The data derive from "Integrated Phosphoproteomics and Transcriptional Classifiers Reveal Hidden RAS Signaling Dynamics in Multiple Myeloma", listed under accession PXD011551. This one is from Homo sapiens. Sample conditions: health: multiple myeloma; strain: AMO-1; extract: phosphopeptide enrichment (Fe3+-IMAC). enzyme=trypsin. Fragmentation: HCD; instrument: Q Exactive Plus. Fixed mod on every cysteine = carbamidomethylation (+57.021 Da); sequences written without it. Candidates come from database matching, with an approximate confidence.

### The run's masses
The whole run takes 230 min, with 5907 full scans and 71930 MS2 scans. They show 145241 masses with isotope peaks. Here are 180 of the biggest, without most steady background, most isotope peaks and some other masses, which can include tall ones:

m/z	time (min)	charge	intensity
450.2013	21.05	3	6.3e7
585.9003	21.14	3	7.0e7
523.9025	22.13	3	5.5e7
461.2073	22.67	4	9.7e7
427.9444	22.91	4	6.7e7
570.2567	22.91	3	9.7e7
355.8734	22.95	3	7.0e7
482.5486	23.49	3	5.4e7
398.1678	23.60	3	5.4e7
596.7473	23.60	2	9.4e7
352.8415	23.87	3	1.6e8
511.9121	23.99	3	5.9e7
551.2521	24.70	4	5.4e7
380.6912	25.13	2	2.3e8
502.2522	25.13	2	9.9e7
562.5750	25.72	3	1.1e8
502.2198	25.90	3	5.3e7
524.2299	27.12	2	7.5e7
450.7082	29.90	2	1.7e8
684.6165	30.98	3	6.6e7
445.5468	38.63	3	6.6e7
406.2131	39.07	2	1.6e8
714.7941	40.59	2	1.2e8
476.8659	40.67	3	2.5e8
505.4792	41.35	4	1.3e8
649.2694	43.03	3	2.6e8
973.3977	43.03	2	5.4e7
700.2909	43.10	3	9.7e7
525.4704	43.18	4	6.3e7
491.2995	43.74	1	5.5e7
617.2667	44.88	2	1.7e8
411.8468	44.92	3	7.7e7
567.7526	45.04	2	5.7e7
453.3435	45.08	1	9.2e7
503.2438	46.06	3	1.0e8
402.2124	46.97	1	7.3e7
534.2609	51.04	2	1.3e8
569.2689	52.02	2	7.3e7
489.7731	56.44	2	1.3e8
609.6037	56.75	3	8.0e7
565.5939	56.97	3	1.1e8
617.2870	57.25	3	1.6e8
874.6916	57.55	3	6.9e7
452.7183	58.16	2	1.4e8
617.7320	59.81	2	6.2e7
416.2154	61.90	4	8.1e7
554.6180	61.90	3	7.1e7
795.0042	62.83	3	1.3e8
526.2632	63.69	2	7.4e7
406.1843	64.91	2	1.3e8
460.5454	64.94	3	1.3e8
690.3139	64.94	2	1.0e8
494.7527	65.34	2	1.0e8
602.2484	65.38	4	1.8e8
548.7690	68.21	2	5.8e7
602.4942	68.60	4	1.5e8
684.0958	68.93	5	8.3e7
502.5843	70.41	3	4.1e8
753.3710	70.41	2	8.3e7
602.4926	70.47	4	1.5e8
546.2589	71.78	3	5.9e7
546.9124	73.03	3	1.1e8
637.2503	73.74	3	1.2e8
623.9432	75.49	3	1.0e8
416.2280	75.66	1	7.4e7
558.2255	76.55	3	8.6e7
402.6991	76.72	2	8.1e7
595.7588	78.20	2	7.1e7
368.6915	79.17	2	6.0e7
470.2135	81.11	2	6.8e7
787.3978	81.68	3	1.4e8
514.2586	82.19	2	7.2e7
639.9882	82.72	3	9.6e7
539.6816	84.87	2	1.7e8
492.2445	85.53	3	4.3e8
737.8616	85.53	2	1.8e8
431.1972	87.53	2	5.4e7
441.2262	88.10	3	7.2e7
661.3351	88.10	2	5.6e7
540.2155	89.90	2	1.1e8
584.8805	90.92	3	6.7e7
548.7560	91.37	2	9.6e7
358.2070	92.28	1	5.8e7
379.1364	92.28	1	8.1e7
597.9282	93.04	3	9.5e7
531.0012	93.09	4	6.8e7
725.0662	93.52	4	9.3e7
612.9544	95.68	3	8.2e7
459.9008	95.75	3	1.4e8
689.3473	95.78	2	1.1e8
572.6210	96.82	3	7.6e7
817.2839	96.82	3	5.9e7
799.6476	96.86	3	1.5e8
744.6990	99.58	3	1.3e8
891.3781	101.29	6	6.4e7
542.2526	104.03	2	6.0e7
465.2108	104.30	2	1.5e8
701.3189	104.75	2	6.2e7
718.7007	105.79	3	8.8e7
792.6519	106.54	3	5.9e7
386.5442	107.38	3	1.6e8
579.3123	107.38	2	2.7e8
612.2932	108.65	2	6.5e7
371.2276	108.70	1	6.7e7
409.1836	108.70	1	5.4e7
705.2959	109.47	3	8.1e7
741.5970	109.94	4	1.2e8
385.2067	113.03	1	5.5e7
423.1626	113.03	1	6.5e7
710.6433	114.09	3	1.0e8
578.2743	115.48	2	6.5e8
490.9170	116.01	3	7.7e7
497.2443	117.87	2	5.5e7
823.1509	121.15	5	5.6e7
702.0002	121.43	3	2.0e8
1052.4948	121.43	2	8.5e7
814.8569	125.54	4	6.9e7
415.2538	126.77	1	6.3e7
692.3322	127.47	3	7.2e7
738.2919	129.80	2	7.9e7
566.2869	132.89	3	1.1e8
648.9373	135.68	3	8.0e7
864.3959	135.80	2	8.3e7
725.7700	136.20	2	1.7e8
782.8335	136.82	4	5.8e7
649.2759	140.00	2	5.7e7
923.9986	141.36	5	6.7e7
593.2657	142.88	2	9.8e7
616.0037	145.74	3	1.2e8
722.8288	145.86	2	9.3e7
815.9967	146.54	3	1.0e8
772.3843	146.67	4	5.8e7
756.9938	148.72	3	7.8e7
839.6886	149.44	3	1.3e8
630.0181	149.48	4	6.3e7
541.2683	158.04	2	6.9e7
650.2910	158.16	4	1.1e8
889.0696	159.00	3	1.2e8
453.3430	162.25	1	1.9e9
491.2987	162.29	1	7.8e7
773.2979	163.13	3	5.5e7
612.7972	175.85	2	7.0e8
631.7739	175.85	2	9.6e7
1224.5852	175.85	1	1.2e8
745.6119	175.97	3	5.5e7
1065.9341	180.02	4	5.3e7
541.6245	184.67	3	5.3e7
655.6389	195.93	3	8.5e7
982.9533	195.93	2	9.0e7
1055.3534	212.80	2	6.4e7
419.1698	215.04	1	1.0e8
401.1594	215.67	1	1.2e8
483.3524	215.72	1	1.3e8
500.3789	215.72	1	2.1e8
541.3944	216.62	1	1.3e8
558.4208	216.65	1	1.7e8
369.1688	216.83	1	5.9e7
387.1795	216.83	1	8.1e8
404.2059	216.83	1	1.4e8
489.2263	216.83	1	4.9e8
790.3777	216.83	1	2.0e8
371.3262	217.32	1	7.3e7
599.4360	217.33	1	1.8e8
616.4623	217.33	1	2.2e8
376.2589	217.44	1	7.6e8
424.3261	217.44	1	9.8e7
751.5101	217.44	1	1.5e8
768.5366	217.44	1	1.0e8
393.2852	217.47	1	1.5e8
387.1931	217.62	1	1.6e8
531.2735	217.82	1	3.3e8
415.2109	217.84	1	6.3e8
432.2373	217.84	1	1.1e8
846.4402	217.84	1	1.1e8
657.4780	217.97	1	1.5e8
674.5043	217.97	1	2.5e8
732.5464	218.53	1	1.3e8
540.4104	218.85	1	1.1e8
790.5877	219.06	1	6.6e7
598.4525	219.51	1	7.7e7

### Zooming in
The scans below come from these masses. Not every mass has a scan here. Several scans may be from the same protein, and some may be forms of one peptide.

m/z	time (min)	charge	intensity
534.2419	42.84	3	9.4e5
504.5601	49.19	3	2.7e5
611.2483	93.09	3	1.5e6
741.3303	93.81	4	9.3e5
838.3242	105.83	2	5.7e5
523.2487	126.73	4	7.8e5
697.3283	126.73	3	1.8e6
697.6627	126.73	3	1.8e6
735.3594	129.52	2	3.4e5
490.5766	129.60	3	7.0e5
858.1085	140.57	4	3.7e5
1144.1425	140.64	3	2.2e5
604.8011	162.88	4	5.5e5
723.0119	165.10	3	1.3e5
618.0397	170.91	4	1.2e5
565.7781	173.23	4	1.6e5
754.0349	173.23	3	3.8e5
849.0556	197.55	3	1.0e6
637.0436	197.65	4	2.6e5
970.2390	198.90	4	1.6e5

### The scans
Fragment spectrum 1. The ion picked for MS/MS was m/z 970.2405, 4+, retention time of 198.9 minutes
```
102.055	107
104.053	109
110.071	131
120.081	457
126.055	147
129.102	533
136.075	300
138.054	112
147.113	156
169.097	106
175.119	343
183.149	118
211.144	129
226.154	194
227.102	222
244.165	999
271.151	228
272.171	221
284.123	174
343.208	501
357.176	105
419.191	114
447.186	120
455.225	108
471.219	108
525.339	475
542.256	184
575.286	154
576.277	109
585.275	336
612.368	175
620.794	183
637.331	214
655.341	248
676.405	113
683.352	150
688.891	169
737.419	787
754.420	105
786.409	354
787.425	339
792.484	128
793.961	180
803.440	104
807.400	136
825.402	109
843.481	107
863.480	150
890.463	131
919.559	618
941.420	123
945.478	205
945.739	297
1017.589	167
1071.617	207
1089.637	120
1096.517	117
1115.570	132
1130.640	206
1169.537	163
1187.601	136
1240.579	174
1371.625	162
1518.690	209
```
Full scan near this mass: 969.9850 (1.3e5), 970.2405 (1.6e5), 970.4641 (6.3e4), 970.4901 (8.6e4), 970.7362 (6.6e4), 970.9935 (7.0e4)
Explained peaks:
- y1 +R, 175.119
- y3 +PA, 343.208
- y7, 890.463
- y14(2+), 786.409
- b2 +NR, 271.151
- b6, 683.352
- b8 +EE, 941.420
- b8(2+), 471.219
- b10 +LD, 1169.537
- b10(2+), 585.275
- b11 +A, 1240.579
- b11(2+), 620.794
- b12 +M, 1371.625
- b13 +F, 1518.690
- b19(2+), 1096.517
- y7-98, 792.484
- y13-98(2+), 688.891
- y14-98(2+), 737.419
- y15-98(2+), 793.961
- y19-98(2+), 1017.589
- y21-98(2+), 1130.640
- int PA, 169.097
- int PL-28, 183.149
- int PL, 211.144
- int PE, 227.102
- int PEG, 284.123
- int PEGY, 447.186
- int PEGYK, 575.286
- Imm-E, 102.055
- Imm-M, 104.053
- Imm-F, 120.081
- Imm-Y, 136.075
Assignment: NRPLSDEELDAMFPEGYKVLPPPAGYVPIRT[Phospho]PAR with an M+2 precursor [high, 90%]
Source protein: Splicing factor 3B subunit 1 (SF3B1, O75533)

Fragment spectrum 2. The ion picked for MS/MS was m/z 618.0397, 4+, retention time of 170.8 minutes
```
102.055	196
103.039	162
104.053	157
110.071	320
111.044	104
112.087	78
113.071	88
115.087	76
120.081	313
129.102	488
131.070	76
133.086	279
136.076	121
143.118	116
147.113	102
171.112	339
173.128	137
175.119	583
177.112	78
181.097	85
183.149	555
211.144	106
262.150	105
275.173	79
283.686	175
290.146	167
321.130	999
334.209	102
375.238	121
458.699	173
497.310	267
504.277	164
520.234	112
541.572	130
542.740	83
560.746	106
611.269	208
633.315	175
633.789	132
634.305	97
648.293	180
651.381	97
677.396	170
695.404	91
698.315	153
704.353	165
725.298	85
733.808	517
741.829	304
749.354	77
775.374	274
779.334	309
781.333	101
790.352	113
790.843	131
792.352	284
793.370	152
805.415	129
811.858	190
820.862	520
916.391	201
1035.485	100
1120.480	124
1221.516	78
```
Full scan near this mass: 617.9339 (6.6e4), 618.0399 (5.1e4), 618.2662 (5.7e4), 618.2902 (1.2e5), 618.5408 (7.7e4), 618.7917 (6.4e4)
Explained peaks:
- y1 +R, 175.119
- y2 +D, 290.146
- y4 +TE, 520.234
- y5 +Q, 648.293
- y6 +M, 779.334
- y7 +H, 916.391
- y7(2+), 458.699
- y9 +GF, 1120.480
- y9(2+), 560.746
- y10 +T, 1221.516
- y10(2+), 611.269
- y13(2+) +GGM, 733.808
- y14(2+) +L, 790.352
- y13-17(2+), 725.298
- b5-98, 497.310
- b7-98, 695.404
- b7-18, 775.374
- Imm-E, 102.055
- Imm-M, 104.053
- Imm-H, 110.071
- Imm-R-17, 112.087
- Imm-F, 120.081
Assignment: KLTAT[Phospho]PTPLGGMTGFHMQTEDR [moderate, 80%]; alternatively KLT[Phospho]ATPTPLGGMTGFHMQTEDR [very low, 15%]; alternatively KLTATPT[Phospho]PLGGMTGFHMQTEDR [very low, 5%]
The peaks do not settle the modification site.
Source protein: Splicing factor 3B subunit 1 (SF3B1, O75533)

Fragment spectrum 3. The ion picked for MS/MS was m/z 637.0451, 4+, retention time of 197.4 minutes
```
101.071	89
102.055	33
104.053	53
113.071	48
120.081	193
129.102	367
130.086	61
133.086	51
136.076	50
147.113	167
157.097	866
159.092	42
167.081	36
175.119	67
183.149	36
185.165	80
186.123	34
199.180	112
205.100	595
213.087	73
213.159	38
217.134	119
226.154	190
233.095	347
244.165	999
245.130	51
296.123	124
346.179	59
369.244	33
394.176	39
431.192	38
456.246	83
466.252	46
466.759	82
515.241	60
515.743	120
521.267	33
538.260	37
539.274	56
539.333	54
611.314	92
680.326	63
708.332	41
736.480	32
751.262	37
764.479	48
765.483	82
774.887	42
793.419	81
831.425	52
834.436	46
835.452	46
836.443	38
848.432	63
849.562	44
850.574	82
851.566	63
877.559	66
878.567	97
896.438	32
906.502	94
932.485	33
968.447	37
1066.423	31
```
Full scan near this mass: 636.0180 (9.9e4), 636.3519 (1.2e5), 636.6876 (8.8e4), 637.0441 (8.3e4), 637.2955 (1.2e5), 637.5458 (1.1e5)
Explained peaks:
- y1 +K, 147.113
- y2 +P, 244.165
- y4 +PD, 456.246
- b2 +TM, 233.095
- b3 +I, 346.179
- y1-18, 129.102
- y1-17, 130.086
- y2-18, 226.154
- y8-18(2+), 431.192
- y9-98, 896.438
- a2, 205.100
- int IIS[Phospho], 394.176
- int PERLD, 611.314
- Imm-E, 102.055
- Imm-M, 104.053
- Imm-F, 120.081
Assignment: TMIIS[Phospho]PERLDPFADGGKT[Phospho]PDPK [high, 90%]
Source protein: Splicing factor 3B subunit 1 (SF3B1, O75533)

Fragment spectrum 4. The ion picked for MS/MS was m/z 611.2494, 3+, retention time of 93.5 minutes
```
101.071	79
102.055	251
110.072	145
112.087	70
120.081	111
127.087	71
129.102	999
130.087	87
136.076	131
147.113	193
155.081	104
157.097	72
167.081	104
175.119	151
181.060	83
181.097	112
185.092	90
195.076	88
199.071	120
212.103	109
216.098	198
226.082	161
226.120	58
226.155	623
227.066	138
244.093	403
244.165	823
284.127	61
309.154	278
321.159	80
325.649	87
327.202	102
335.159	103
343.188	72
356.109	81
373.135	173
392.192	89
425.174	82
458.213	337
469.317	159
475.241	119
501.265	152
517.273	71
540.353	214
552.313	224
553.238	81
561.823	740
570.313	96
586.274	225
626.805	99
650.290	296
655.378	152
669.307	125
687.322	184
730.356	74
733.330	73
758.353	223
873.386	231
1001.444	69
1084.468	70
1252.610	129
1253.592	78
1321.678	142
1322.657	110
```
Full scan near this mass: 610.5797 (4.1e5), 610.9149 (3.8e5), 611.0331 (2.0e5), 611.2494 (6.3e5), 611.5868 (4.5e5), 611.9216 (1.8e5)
Explained peaks:
- y1 +K, 147.113
- y2 +P, 244.165
- y3 +T[Phospho], 425.174
- y5 +GA, 553.238
- y6 +P, 650.290
- y6(2+), 325.649
- b2 +RW, 343.188
- b3 +D, 458.213
- b4 +Q, 586.274
- b5 +T, 687.322
- b6 +A, 758.353
- b7 +D, 873.386
- b8 +Q, 1001.444
- y1-18, 129.102
- y1-17, 130.087
- y2-18, 226.155
- y3-98, 327.202
- y6-98, 552.313
- y7-98, 733.330
- b5-18, 669.307
- b5-18(2+), 335.159
- int PGA, 226.120
- Imm-Q, 101.071
- Imm-R-17, 112.087
Assignment: RWDQTADQT[Phospho]PGAT[Phospho]PK [high, 90%]
Source protein: Splicing factor 3B subunit 1 (SF3B1, O75533)

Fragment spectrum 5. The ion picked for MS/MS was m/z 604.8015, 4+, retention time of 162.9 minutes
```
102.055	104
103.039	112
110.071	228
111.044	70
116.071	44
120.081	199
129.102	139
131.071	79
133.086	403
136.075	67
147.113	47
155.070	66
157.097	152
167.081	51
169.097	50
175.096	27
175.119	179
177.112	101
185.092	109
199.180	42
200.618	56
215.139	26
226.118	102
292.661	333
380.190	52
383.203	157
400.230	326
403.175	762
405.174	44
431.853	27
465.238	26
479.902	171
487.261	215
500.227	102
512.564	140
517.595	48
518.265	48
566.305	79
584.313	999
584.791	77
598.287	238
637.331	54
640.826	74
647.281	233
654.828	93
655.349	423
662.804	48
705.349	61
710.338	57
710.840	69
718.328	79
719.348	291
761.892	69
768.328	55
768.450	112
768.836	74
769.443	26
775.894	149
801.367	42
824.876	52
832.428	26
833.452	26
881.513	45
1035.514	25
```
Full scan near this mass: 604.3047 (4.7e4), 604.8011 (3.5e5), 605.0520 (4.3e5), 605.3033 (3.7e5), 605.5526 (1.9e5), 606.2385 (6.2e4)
Explained peaks:
- y1 +R, 175.119
- y3 +PQ, 400.230
- y3(2+), 200.618
- y4 +S, 487.261
- y5 +P, 584.313
- y5(2+), 292.661
- y6 +A, 655.349
- y8 +II, 881.513
- b3 +RMD, 403.175
- b4 +P, 500.227
- b6 +FA, 718.328
- b10(2+), 647.281
- b10(3+), 431.853
- b12(2+) +IE, 768.328
- b12(3+), 512.564
- b13(2+) +I, 824.876
- b18(3+), 705.349
- y3-17, 383.203
- y5-18, 566.305
- y6-18, 637.331
- b7-98, 801.367
- b8-98(2+), 465.238
- b10-98(2+), 598.287
- b11-98(2+), 654.828
- b12-98(2+), 719.348
- b13-98(2+), 775.894
- b14-98(2+), 832.428
- int PS-28, 157.097
- int PS-18, 167.081
- int AP, 169.097
- int PS, 185.092
- int PQ, 226.118
- int EHI, 380.190
- Imm-E, 102.055
- Imm-H, 110.071
- Imm-F, 120.081
- b12(2+) M+1, 768.836
Assignment: RMDPFAT[Phospho]KEHIEIIAPSPQR [very high, 99%]
Source protein: Eukaryotic translation initiation factor 2-alpha kinase 3 (EIF2AK3, Q9NZJ5)

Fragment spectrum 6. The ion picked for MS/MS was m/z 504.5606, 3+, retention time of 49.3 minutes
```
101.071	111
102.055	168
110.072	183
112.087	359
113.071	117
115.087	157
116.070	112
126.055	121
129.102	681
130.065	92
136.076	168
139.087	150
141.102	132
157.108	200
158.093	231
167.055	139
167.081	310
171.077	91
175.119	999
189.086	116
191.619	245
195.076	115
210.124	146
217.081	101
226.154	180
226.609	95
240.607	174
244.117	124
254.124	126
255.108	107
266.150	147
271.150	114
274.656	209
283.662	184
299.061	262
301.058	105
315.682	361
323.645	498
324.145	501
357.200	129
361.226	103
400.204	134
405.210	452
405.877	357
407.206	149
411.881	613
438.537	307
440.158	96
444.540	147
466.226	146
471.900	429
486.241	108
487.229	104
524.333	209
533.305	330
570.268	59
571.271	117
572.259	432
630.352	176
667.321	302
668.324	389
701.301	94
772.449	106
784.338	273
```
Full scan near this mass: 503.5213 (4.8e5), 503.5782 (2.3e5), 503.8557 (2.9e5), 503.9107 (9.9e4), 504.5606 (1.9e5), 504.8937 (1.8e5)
Explained peaks:
- y1 +R, 175.119
- y3 +TE, 405.210
- y4 +K, 533.305
- y5 +P, 630.352
- y5(2+), 315.682
- b2 +NR, 271.150
- b4 +WD, 572.259
- b5 +E, 701.301
- y1-18, 157.108
- y1-17, 158.093
- y6-98(2+), 357.200
- b2-17, 254.124
- b6-98, 784.338
- precursor-98(3+), 471.900
- Imm-E, 102.055
- Imm-R-17, 112.087
Assignment: NRWDET[Phospho]PKTER [very high, 99%]
Source protein: Splicing factor 3B subunit 1 (SF3B1, O75533)

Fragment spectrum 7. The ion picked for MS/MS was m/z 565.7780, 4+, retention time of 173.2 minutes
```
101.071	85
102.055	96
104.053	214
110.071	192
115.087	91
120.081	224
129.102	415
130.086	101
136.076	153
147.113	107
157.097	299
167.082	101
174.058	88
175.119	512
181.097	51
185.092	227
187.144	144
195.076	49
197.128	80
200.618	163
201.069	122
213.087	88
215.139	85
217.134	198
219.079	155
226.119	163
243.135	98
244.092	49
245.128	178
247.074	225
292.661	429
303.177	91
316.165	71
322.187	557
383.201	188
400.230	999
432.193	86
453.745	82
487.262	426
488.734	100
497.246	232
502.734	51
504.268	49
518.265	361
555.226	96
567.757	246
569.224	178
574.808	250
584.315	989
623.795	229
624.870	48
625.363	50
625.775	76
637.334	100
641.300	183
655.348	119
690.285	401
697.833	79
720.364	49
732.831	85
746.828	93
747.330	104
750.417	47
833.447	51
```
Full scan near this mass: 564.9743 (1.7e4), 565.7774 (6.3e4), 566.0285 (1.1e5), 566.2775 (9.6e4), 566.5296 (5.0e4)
Against scan 5, this peptide measures about 156.09 Da lighter. Shared peaks include that scan's y1, y3, y3(2+), y4, y5, y5(2+) and y6. Moved by the same mass, divided by the ion's charge: scan 5's b3 to 247.074 (b2 here), b10(2+) to 569.224 (b9(2+) here), b12(2+) to 690.285 (b11(2+) here), b13(2+) to 746.828 (b12(2+) here).
Explained peaks:
- y1 +R, 175.119
- y2 +Q, 303.177
- y3 +P, 400.230
- y3(2+), 200.618
- y4 +S, 487.262
- y5 +P, 584.315
- y5(2+), 292.661
- y6 +A, 655.348
- b2 +MD, 247.074
- b9(2+), 569.224
- b11(2+) +IE, 690.285
- b12(2+) +I, 746.828
- y3-17, 383.201
- y7-18, 750.417
- b11-98(2+), 641.300
- a2, 219.079
- int PS-28, 157.097
- int PS-18, 167.082
- int PS, 185.092
- int DP, 213.087
- int IE-28, 215.139
- int PF-28, 217.134
- int PQ, 226.119
- int IE, 243.135
- int PF, 245.128
- int PFA, 316.165
- Imm-Q, 101.071
- Imm-E, 102.055
- Imm-M, 104.053
- Imm-H, 110.071
- Imm-F, 120.081
- b12(2+) M+1, 747.330
Assignment: MDPFAT[Phospho]KEHIEIIAPSPQR [very high, 99%]
Source protein: Eukaryotic translation initiation factor 2-alpha kinase 3 (EIF2AK3, Q9NZJ5)

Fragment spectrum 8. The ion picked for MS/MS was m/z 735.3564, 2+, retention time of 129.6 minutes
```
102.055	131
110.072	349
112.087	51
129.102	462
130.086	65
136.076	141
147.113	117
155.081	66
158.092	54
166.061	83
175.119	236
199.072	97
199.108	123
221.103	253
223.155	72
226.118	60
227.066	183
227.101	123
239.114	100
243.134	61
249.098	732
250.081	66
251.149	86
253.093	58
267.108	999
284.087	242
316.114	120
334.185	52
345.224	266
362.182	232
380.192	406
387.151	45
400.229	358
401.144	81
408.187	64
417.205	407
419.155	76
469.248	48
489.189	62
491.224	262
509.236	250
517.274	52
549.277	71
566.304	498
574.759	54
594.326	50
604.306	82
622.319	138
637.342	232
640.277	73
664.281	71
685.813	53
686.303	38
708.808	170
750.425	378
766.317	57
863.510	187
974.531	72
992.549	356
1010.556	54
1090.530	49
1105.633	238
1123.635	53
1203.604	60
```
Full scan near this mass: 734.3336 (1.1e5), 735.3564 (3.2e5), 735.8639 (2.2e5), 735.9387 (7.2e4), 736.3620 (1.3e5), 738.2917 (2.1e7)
Explained peaks:
- y1 +R, 175.119
- y3 +PQ, 400.229
- y5 +PS[Phospho], 664.281
- y9, 1090.530
- y10 +I, 1203.604
- b2 +EH, 267.108
- b3 +I, 380.192
- b4 +E, 509.236
- b5 +I, 622.319
- y1-17, 158.092
- y4-98, 469.248
- y5-98, 566.304
- y6-98, 637.342
- y7-98, 750.425
- y8-98, 863.510
- y9-98, 992.549
- y10-98, 1105.633
- b2-18, 249.098
- b3-18, 362.182
- b4-18, 491.224
- b5-18, 604.306
- a1, 102.055
- a2, 239.114
- a5, 594.326
- int HI-28, 223.155
- int PQ, 226.118
- int IE, 243.134
- int HI, 251.149
- Imm-H, 110.072
- Imm-R-17, 112.087
Assignment: EHIEIIAPS[Phospho]PQR [high, 90%]
Source protein: Eukaryotic translation initiation factor 2-alpha kinase 3 (EIF2AK3, Q9NZJ5)

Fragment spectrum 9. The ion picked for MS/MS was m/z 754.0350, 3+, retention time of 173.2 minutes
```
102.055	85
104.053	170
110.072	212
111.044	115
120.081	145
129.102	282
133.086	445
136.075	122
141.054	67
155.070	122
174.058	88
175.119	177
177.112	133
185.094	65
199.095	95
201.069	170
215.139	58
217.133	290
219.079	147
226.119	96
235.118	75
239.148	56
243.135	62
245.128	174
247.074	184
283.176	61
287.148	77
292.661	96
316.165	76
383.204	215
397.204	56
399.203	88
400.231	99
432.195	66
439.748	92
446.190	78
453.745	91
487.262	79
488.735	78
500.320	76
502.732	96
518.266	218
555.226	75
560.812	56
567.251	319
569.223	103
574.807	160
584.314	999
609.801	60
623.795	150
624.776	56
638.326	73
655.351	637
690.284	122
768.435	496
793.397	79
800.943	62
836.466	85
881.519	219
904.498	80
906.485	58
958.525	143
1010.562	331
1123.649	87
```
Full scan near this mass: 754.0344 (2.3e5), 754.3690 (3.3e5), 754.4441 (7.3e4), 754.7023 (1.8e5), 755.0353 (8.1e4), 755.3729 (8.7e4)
Same neutral mass as scan 7, at another charge and at about the same time. Recurring here: scan 7's b9(2+), b11(2+), y1, y3, y4, y5, y5(2+) and y6.
Explained peaks:
- y1 +R, 175.119
- y3 +PQ, 400.231
- y4 +S, 487.262
- y5 +P, 584.314
- y5(2+), 292.661
- y6 +A, 655.351
- y7 +I, 768.435
- y8 +I, 881.519
- y9 +E, 1010.562
- y10 +I, 1123.649
- b2 +MD, 247.074
- b9(2+), 569.223
- b11(2+) +IE, 690.284
- y3-17, 383.204
- y6-17, 638.326
- y14-98(2+), 800.943
- y15-98(2+), 836.466
- y17-98(2+), 958.525
- a2, 219.079
- int PS, 185.094
- int IE-28, 215.139
- int PF-28, 217.133
- int PQ, 226.119
- int IE, 243.135
- int PF, 245.128
- int PFA, 316.165
- Imm-E, 102.055
- Imm-M, 104.053
- Imm-H, 110.072
- Imm-F, 120.081
Assignment: MDPFAT[Phospho]KEHIEIIAPSPQR [very high, 99%]
Source protein: Eukaryotic translation initiation factor 2-alpha kinase 3 (EIF2AK3, Q9NZJ5)

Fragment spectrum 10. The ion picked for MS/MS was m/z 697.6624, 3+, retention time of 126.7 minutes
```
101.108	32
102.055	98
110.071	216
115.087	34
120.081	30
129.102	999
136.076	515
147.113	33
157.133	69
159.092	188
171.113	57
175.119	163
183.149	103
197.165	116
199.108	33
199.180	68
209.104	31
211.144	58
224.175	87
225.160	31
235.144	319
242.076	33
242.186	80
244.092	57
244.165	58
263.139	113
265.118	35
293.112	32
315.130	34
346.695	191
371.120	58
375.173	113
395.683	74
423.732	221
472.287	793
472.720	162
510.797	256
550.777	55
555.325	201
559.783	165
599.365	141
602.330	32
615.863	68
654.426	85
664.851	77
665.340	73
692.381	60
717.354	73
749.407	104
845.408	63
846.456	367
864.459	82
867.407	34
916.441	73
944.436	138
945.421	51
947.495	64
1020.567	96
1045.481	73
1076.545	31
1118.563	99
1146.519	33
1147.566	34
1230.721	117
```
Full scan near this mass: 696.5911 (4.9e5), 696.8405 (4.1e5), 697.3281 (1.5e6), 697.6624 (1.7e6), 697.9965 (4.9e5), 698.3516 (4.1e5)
Explained peaks:
- y1 +R, 175.119
- y4 +PSL, 472.287
- y6(2+) +HT[Phospho], 395.683
- y8 +PG, 944.436
- y8(2+), 472.720
- b2 +KL, 242.186
- b5 +SSW, 602.330
- b6 +D, 717.354
- b7 +Q, 845.408
- y5-98, 555.325
- y6-98, 692.381
- y6-98(2+), 346.695
- y7-98, 749.407
- y8-98, 846.456
- y8-98(2+), 423.732
- y9-98, 947.495
- y10-98, 1076.545
- b2-18, 224.175
- b2-17, 225.160
- a1, 101.108
- precursor(2+), 1045.481
- int TP-28, 171.113
- int TP, 199.108
- int DQ, 244.092
- int DQA, 315.130
- Imm-E, 102.055
- Imm-H, 110.071
- Imm-W, 159.092
Assignment: KLSSWDQAETPGHT[Phospho]PSLR with an M+1 precursor [very high, 99%]
Source protein: Splicing factor 3B subunit 1 (SF3B1, O75533)

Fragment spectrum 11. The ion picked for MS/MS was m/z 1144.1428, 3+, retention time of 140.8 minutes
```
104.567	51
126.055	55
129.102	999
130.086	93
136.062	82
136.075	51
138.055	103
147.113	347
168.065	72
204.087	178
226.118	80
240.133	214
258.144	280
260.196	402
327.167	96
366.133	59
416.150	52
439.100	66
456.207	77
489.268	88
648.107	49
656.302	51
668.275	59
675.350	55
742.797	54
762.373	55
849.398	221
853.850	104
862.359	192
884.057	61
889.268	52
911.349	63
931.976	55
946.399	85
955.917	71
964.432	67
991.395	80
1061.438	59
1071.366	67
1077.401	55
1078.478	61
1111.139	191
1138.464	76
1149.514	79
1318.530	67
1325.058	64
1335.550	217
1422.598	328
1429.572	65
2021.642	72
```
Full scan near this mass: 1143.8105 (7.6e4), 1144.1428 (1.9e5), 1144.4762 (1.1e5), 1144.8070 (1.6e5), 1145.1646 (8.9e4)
Explained peaks:
- y1 +K, 147.113
- y2 +I, 260.196
- y4 +ND, 489.268
- y5 +W, 675.350
- y6 +S, 762.373
- y7 +S, 849.398
- y8 +D, 964.432
- y9 +N, 1078.478
- y10 +A, 1149.514
- y13 +SGE, 1422.598
- y16(2+) +DSV, 862.359
- b2 +KE, 258.144
- b11, 1335.550
- b11(2+), 668.275
- b13(2+) +KY[Phospho], 853.850
- b14(2+) +D, 911.349
- y1-18, 129.102
- y1-17, 130.086
- y9-17, 1061.438
- b2-18, 240.133
- b3-18, 327.167
- b4-18, 456.207
- b11-17, 1318.530
- precursor-98(3+), 1111.139
- Imm-Y, 136.075
Assignment: KESETQCQTENKY[Phospho]DSVSGEANDSSWNDIK with an M+1 precursor [very low, 35%]; alternatively KES[Phospho]ETQCQTENKYDSVSGEANDSSWNDIK with an M+1 precursor [very low, 35%]; alternatively KESETQCQTENKYDS[Phospho]VSGEANDSSWNDIK with an M+1 precursor [very low, 15%]; alternatively KESET[Phospho]QCQTENKYDSVSGEANDSSWNDIK with an M+1 precursor [very low, 5%]
The peaks do not settle the modification site.
Source protein: Eukaryotic translation initiation factor 2-alpha kinase 3 (EIF2AK3, Q9NZJ5)

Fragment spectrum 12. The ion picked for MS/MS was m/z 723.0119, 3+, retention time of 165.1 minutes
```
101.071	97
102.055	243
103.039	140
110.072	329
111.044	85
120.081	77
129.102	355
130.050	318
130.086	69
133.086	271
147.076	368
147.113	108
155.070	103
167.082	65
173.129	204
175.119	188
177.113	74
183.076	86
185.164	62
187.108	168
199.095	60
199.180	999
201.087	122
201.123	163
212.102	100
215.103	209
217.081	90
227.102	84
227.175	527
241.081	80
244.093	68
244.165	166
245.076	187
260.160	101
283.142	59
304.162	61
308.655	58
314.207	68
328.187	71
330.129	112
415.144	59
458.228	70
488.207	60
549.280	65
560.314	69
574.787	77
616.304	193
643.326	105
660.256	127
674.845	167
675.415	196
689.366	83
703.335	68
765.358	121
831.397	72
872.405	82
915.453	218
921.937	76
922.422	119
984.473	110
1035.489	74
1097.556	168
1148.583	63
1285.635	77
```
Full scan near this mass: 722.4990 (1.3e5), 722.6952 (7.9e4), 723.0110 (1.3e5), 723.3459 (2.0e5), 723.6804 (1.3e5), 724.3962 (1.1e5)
Explained peaks:
- y1 +R, 175.119
- y2 +E, 304.162
- y4 +QK, 560.314
- y7 +PEE, 915.453
- y7(2+), 458.228
- b2 +LL, 227.175
- y8-98, 984.473
- y9-98, 1097.556
- y9-98(2+), 549.280
- y11-98, 1285.635
- y11-98(2+), 643.326
- y13-98(2+), 765.358
- y15-98(2+), 872.405
- y16-98(2+), 921.937
- a2, 199.180
- int LVD, 328.187
- int DVD, 330.129
- Imm-Q, 101.071
- Imm-E, 102.055
Assignment: LLVDVDESTLS[Phospho]PEEQKER [very high, 99%]
Source protein: Splicing factor 3B subunit 1 (SF3B1, O75533)

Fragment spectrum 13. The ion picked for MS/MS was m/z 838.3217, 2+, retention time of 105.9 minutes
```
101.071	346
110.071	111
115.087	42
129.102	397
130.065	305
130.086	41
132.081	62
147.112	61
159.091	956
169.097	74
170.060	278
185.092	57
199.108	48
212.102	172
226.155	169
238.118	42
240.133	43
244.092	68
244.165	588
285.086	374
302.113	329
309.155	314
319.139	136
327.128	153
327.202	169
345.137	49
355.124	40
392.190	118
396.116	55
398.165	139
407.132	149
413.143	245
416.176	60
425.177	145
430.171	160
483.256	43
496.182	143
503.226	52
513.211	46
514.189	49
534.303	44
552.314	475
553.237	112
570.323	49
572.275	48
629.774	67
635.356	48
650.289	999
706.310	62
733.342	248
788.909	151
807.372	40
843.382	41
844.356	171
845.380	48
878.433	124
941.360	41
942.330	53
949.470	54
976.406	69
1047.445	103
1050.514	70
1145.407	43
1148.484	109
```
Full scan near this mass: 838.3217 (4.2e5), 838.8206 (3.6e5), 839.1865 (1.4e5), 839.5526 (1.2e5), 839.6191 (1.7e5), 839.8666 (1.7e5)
Compared with scan 4, this peptide measures about 156.10 Da lighter. Recurring here: scan 4's y1, y2, y3, y5 and y6. Shifted by that mass: scan 4's b3 to 302.113 (b2 here), b4 to 430.171 (b3 here).
Explained peaks:
- y1 +K, 147.112
- y2 +P, 244.165
- y3 +T[Phospho], 425.177
- y5 +GA, 553.237
- y6 +P, 650.289
- b2 +WD, 302.113
- b3 +Q, 430.171
- y1-18, 129.102
- y1-17, 130.086
- y2-18, 226.155
- y3-98, 327.202
- y6-98, 552.314
- y8-17, 942.330
- y9-98, 976.406
- y10-98, 1047.445
- b3-17, 413.143
- b4-18, 513.211
- b4-17, 514.189
- int DQ, 244.092
- int DQT-18, 327.128
- int DQT, 345.137
- int QT[Phospho]P, 407.132
- int DQTA, 416.176
- Imm-Q, 101.071
- Imm-W, 159.091
Assignment: WDQTADQT[Phospho]PGAT[Phospho]PK [very high, 99%]
Source protein: Splicing factor 3B subunit 1 (SF3B1, O75533)

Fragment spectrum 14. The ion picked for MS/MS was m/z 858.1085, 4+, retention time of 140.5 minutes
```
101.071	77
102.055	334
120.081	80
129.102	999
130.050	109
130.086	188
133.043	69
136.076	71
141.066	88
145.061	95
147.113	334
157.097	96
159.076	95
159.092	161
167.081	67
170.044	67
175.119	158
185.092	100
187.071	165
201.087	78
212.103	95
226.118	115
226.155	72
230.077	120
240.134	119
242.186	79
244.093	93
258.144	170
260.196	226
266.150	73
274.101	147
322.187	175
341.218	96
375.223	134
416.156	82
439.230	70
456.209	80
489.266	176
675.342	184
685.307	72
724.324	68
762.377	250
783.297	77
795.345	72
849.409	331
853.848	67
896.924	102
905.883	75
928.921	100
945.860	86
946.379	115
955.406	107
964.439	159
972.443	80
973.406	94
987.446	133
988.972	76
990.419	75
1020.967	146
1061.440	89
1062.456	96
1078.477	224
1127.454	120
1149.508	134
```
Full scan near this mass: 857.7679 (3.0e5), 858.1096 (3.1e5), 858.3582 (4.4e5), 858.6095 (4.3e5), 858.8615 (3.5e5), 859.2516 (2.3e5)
Explained peaks:
- y1 +K, 147.113
- y2 +I, 260.196
- y3 +D, 375.223
- y4 +N, 489.266
- y5 +W, 675.342
- y6 +S, 762.377
- y7 +S, 849.409
- y8 +D, 964.439
- y9 +N, 1078.477
- y10 +A, 1149.508
- b2 +KE, 258.144
- b6, 783.297
- y1-18, 129.102
- y1-17, 130.086
- y2-18, 242.186
- b2-18, 240.134
- b4-98, 456.209
- b6-98, 685.307
- b8-98, 973.406
- b15-98(2+), 905.883
- b15-18(2+), 945.860
- b16-98(2+), 955.406
- int SG, 145.061
- int GE-28, 159.076
- int GE, 187.071
- int EA, 201.087
- int ND, 230.077
- int EN, 244.093
- int SGE, 274.101
- int WND, 416.156
- Imm-Q, 101.071
- Imm-E, 102.055
- Imm-C(cam), 133.043
- Imm-Y, 136.076
- Imm-W, 159.092
Assignment: KES[Phospho]ETQCQTENKYDSVSGEANDSSWNDIK [moderate, 80%]; alternatively KESET[Phospho]QCQTENKYDSVSGEANDSSWNDIK [very low, 15%]
The peaks do not settle the modification site.
Source protein: Eukaryotic translation initiation factor 2-alpha kinase 3 (EIF2AK3, Q9NZJ5)

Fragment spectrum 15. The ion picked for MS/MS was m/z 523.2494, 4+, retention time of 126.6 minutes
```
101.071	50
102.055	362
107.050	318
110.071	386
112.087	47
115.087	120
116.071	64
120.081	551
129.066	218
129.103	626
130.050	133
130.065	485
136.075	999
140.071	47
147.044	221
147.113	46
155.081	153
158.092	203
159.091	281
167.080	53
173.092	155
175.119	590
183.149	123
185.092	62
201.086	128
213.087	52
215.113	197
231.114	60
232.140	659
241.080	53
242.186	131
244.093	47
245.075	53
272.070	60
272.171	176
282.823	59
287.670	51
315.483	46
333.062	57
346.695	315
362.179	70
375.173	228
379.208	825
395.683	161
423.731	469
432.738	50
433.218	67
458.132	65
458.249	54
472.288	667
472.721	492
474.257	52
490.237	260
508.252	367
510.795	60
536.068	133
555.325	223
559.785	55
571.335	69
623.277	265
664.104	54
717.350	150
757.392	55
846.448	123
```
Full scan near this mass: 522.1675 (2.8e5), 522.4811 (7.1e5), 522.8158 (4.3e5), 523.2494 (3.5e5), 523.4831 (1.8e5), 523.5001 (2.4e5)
Explained peaks:
- y1 +R, 175.119
- y4 +PSL, 472.288
- y6(2+) +HT[Phospho], 395.683
- y8(2+) +PG, 472.721
- y8(3+), 315.483
- y11(2+) +AET, 623.277
- b2 +KL, 242.186
- b6, 717.350
- y1-17, 158.092
- y5-98, 555.325
- y6-98(2+), 346.695
- y8-98, 846.448
- y8-98(2+), 423.731
- y9-98(2+), 474.257
- Imm-Q, 101.071
- Imm-E, 102.055
- Imm-H, 110.071
- Imm-R-17, 112.087
- Imm-W, 159.091
Assignment: KLSSWDQAETPGHT[Phospho]PSLR [very high, 99%]
Source protein: Splicing factor 3B subunit 1 (SF3B1, O75533)

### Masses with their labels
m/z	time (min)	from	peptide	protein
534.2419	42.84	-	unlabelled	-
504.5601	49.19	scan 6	NRWDET[Phospho]PKTER	SF3B1
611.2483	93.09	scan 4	RWDQTADQT[Phospho]PGAT[Phospho]PK	SF3B1
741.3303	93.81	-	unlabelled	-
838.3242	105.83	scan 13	WDQTADQT[Phospho]PGAT[Phospho]PK	SF3B1
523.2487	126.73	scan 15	KLSSWDQAETPGHT[Phospho]PSLR	SF3B1
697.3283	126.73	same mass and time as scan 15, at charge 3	KLSSWDQAETPGHT[Phospho]PSLR	SF3B1
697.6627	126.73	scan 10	KLSSWDQAETPGHT[Phospho]PSLR with an M+1 precursor	SF3B1
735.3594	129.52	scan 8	EHIEIIAPS[Phospho]PQR	EIF2AK3
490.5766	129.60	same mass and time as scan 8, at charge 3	EHIEIIAPS[Phospho]PQR	EIF2AK3
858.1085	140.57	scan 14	KES[Phospho]ETQCQTENKYDSVSGEANDSSWNDIK (site uncertain)	EIF2AK3
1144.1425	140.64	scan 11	KESETQCQTENKY[Phospho]DSVSGEANDSSWNDIK with an M+1 precursor (site uncertain)	EIF2AK3
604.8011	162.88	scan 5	RMDPFAT[Phospho]KEHIEIIAPSPQR	EIF2AK3
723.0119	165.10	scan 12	LLVDVDESTLS[Phospho]PEEQKER	SF3B1
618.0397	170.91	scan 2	KLTAT[Phospho]PTPLGGMTGFHMQTEDR (site uncertain)	SF3B1
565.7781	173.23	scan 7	MDPFAT[Phospho]KEHIEIIAPSPQR	EIF2AK3
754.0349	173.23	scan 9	MDPFAT[Phospho]KEHIEIIAPSPQR	EIF2AK3
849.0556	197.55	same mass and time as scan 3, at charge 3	TMIIS[Phospho]PERLDPFADGGKT[Phospho]PDPK	SF3B1
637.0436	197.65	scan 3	TMIIS[Phospho]PERLDPFADGGKT[Phospho]PDPK	SF3B1
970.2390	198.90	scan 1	NRPLSDEELDAMFPEGYKVLPPPAGYVPIRT[Phospho]PAR with an M+2 precursor	SF3B1

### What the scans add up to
- Scans 1, 2, 3, 4, 6, 10, 12, 13 and 15: 8 peptides of Splicing factor 3B subunit 1 (SF3B1, O75533). These scans cover residues 125-146, 199-231, 291-301, 396-451 and 478-495 of its 1304 residues.
- Scans 5, 7, 8, 9, 11 and 14: 4 peptides of Eukaryotic translation initiation factor 2-alpha kinase 3 (EIF2AK3, Q9NZJ5). These scans cover residues 553-581 and 699-718 of its 1116 residues.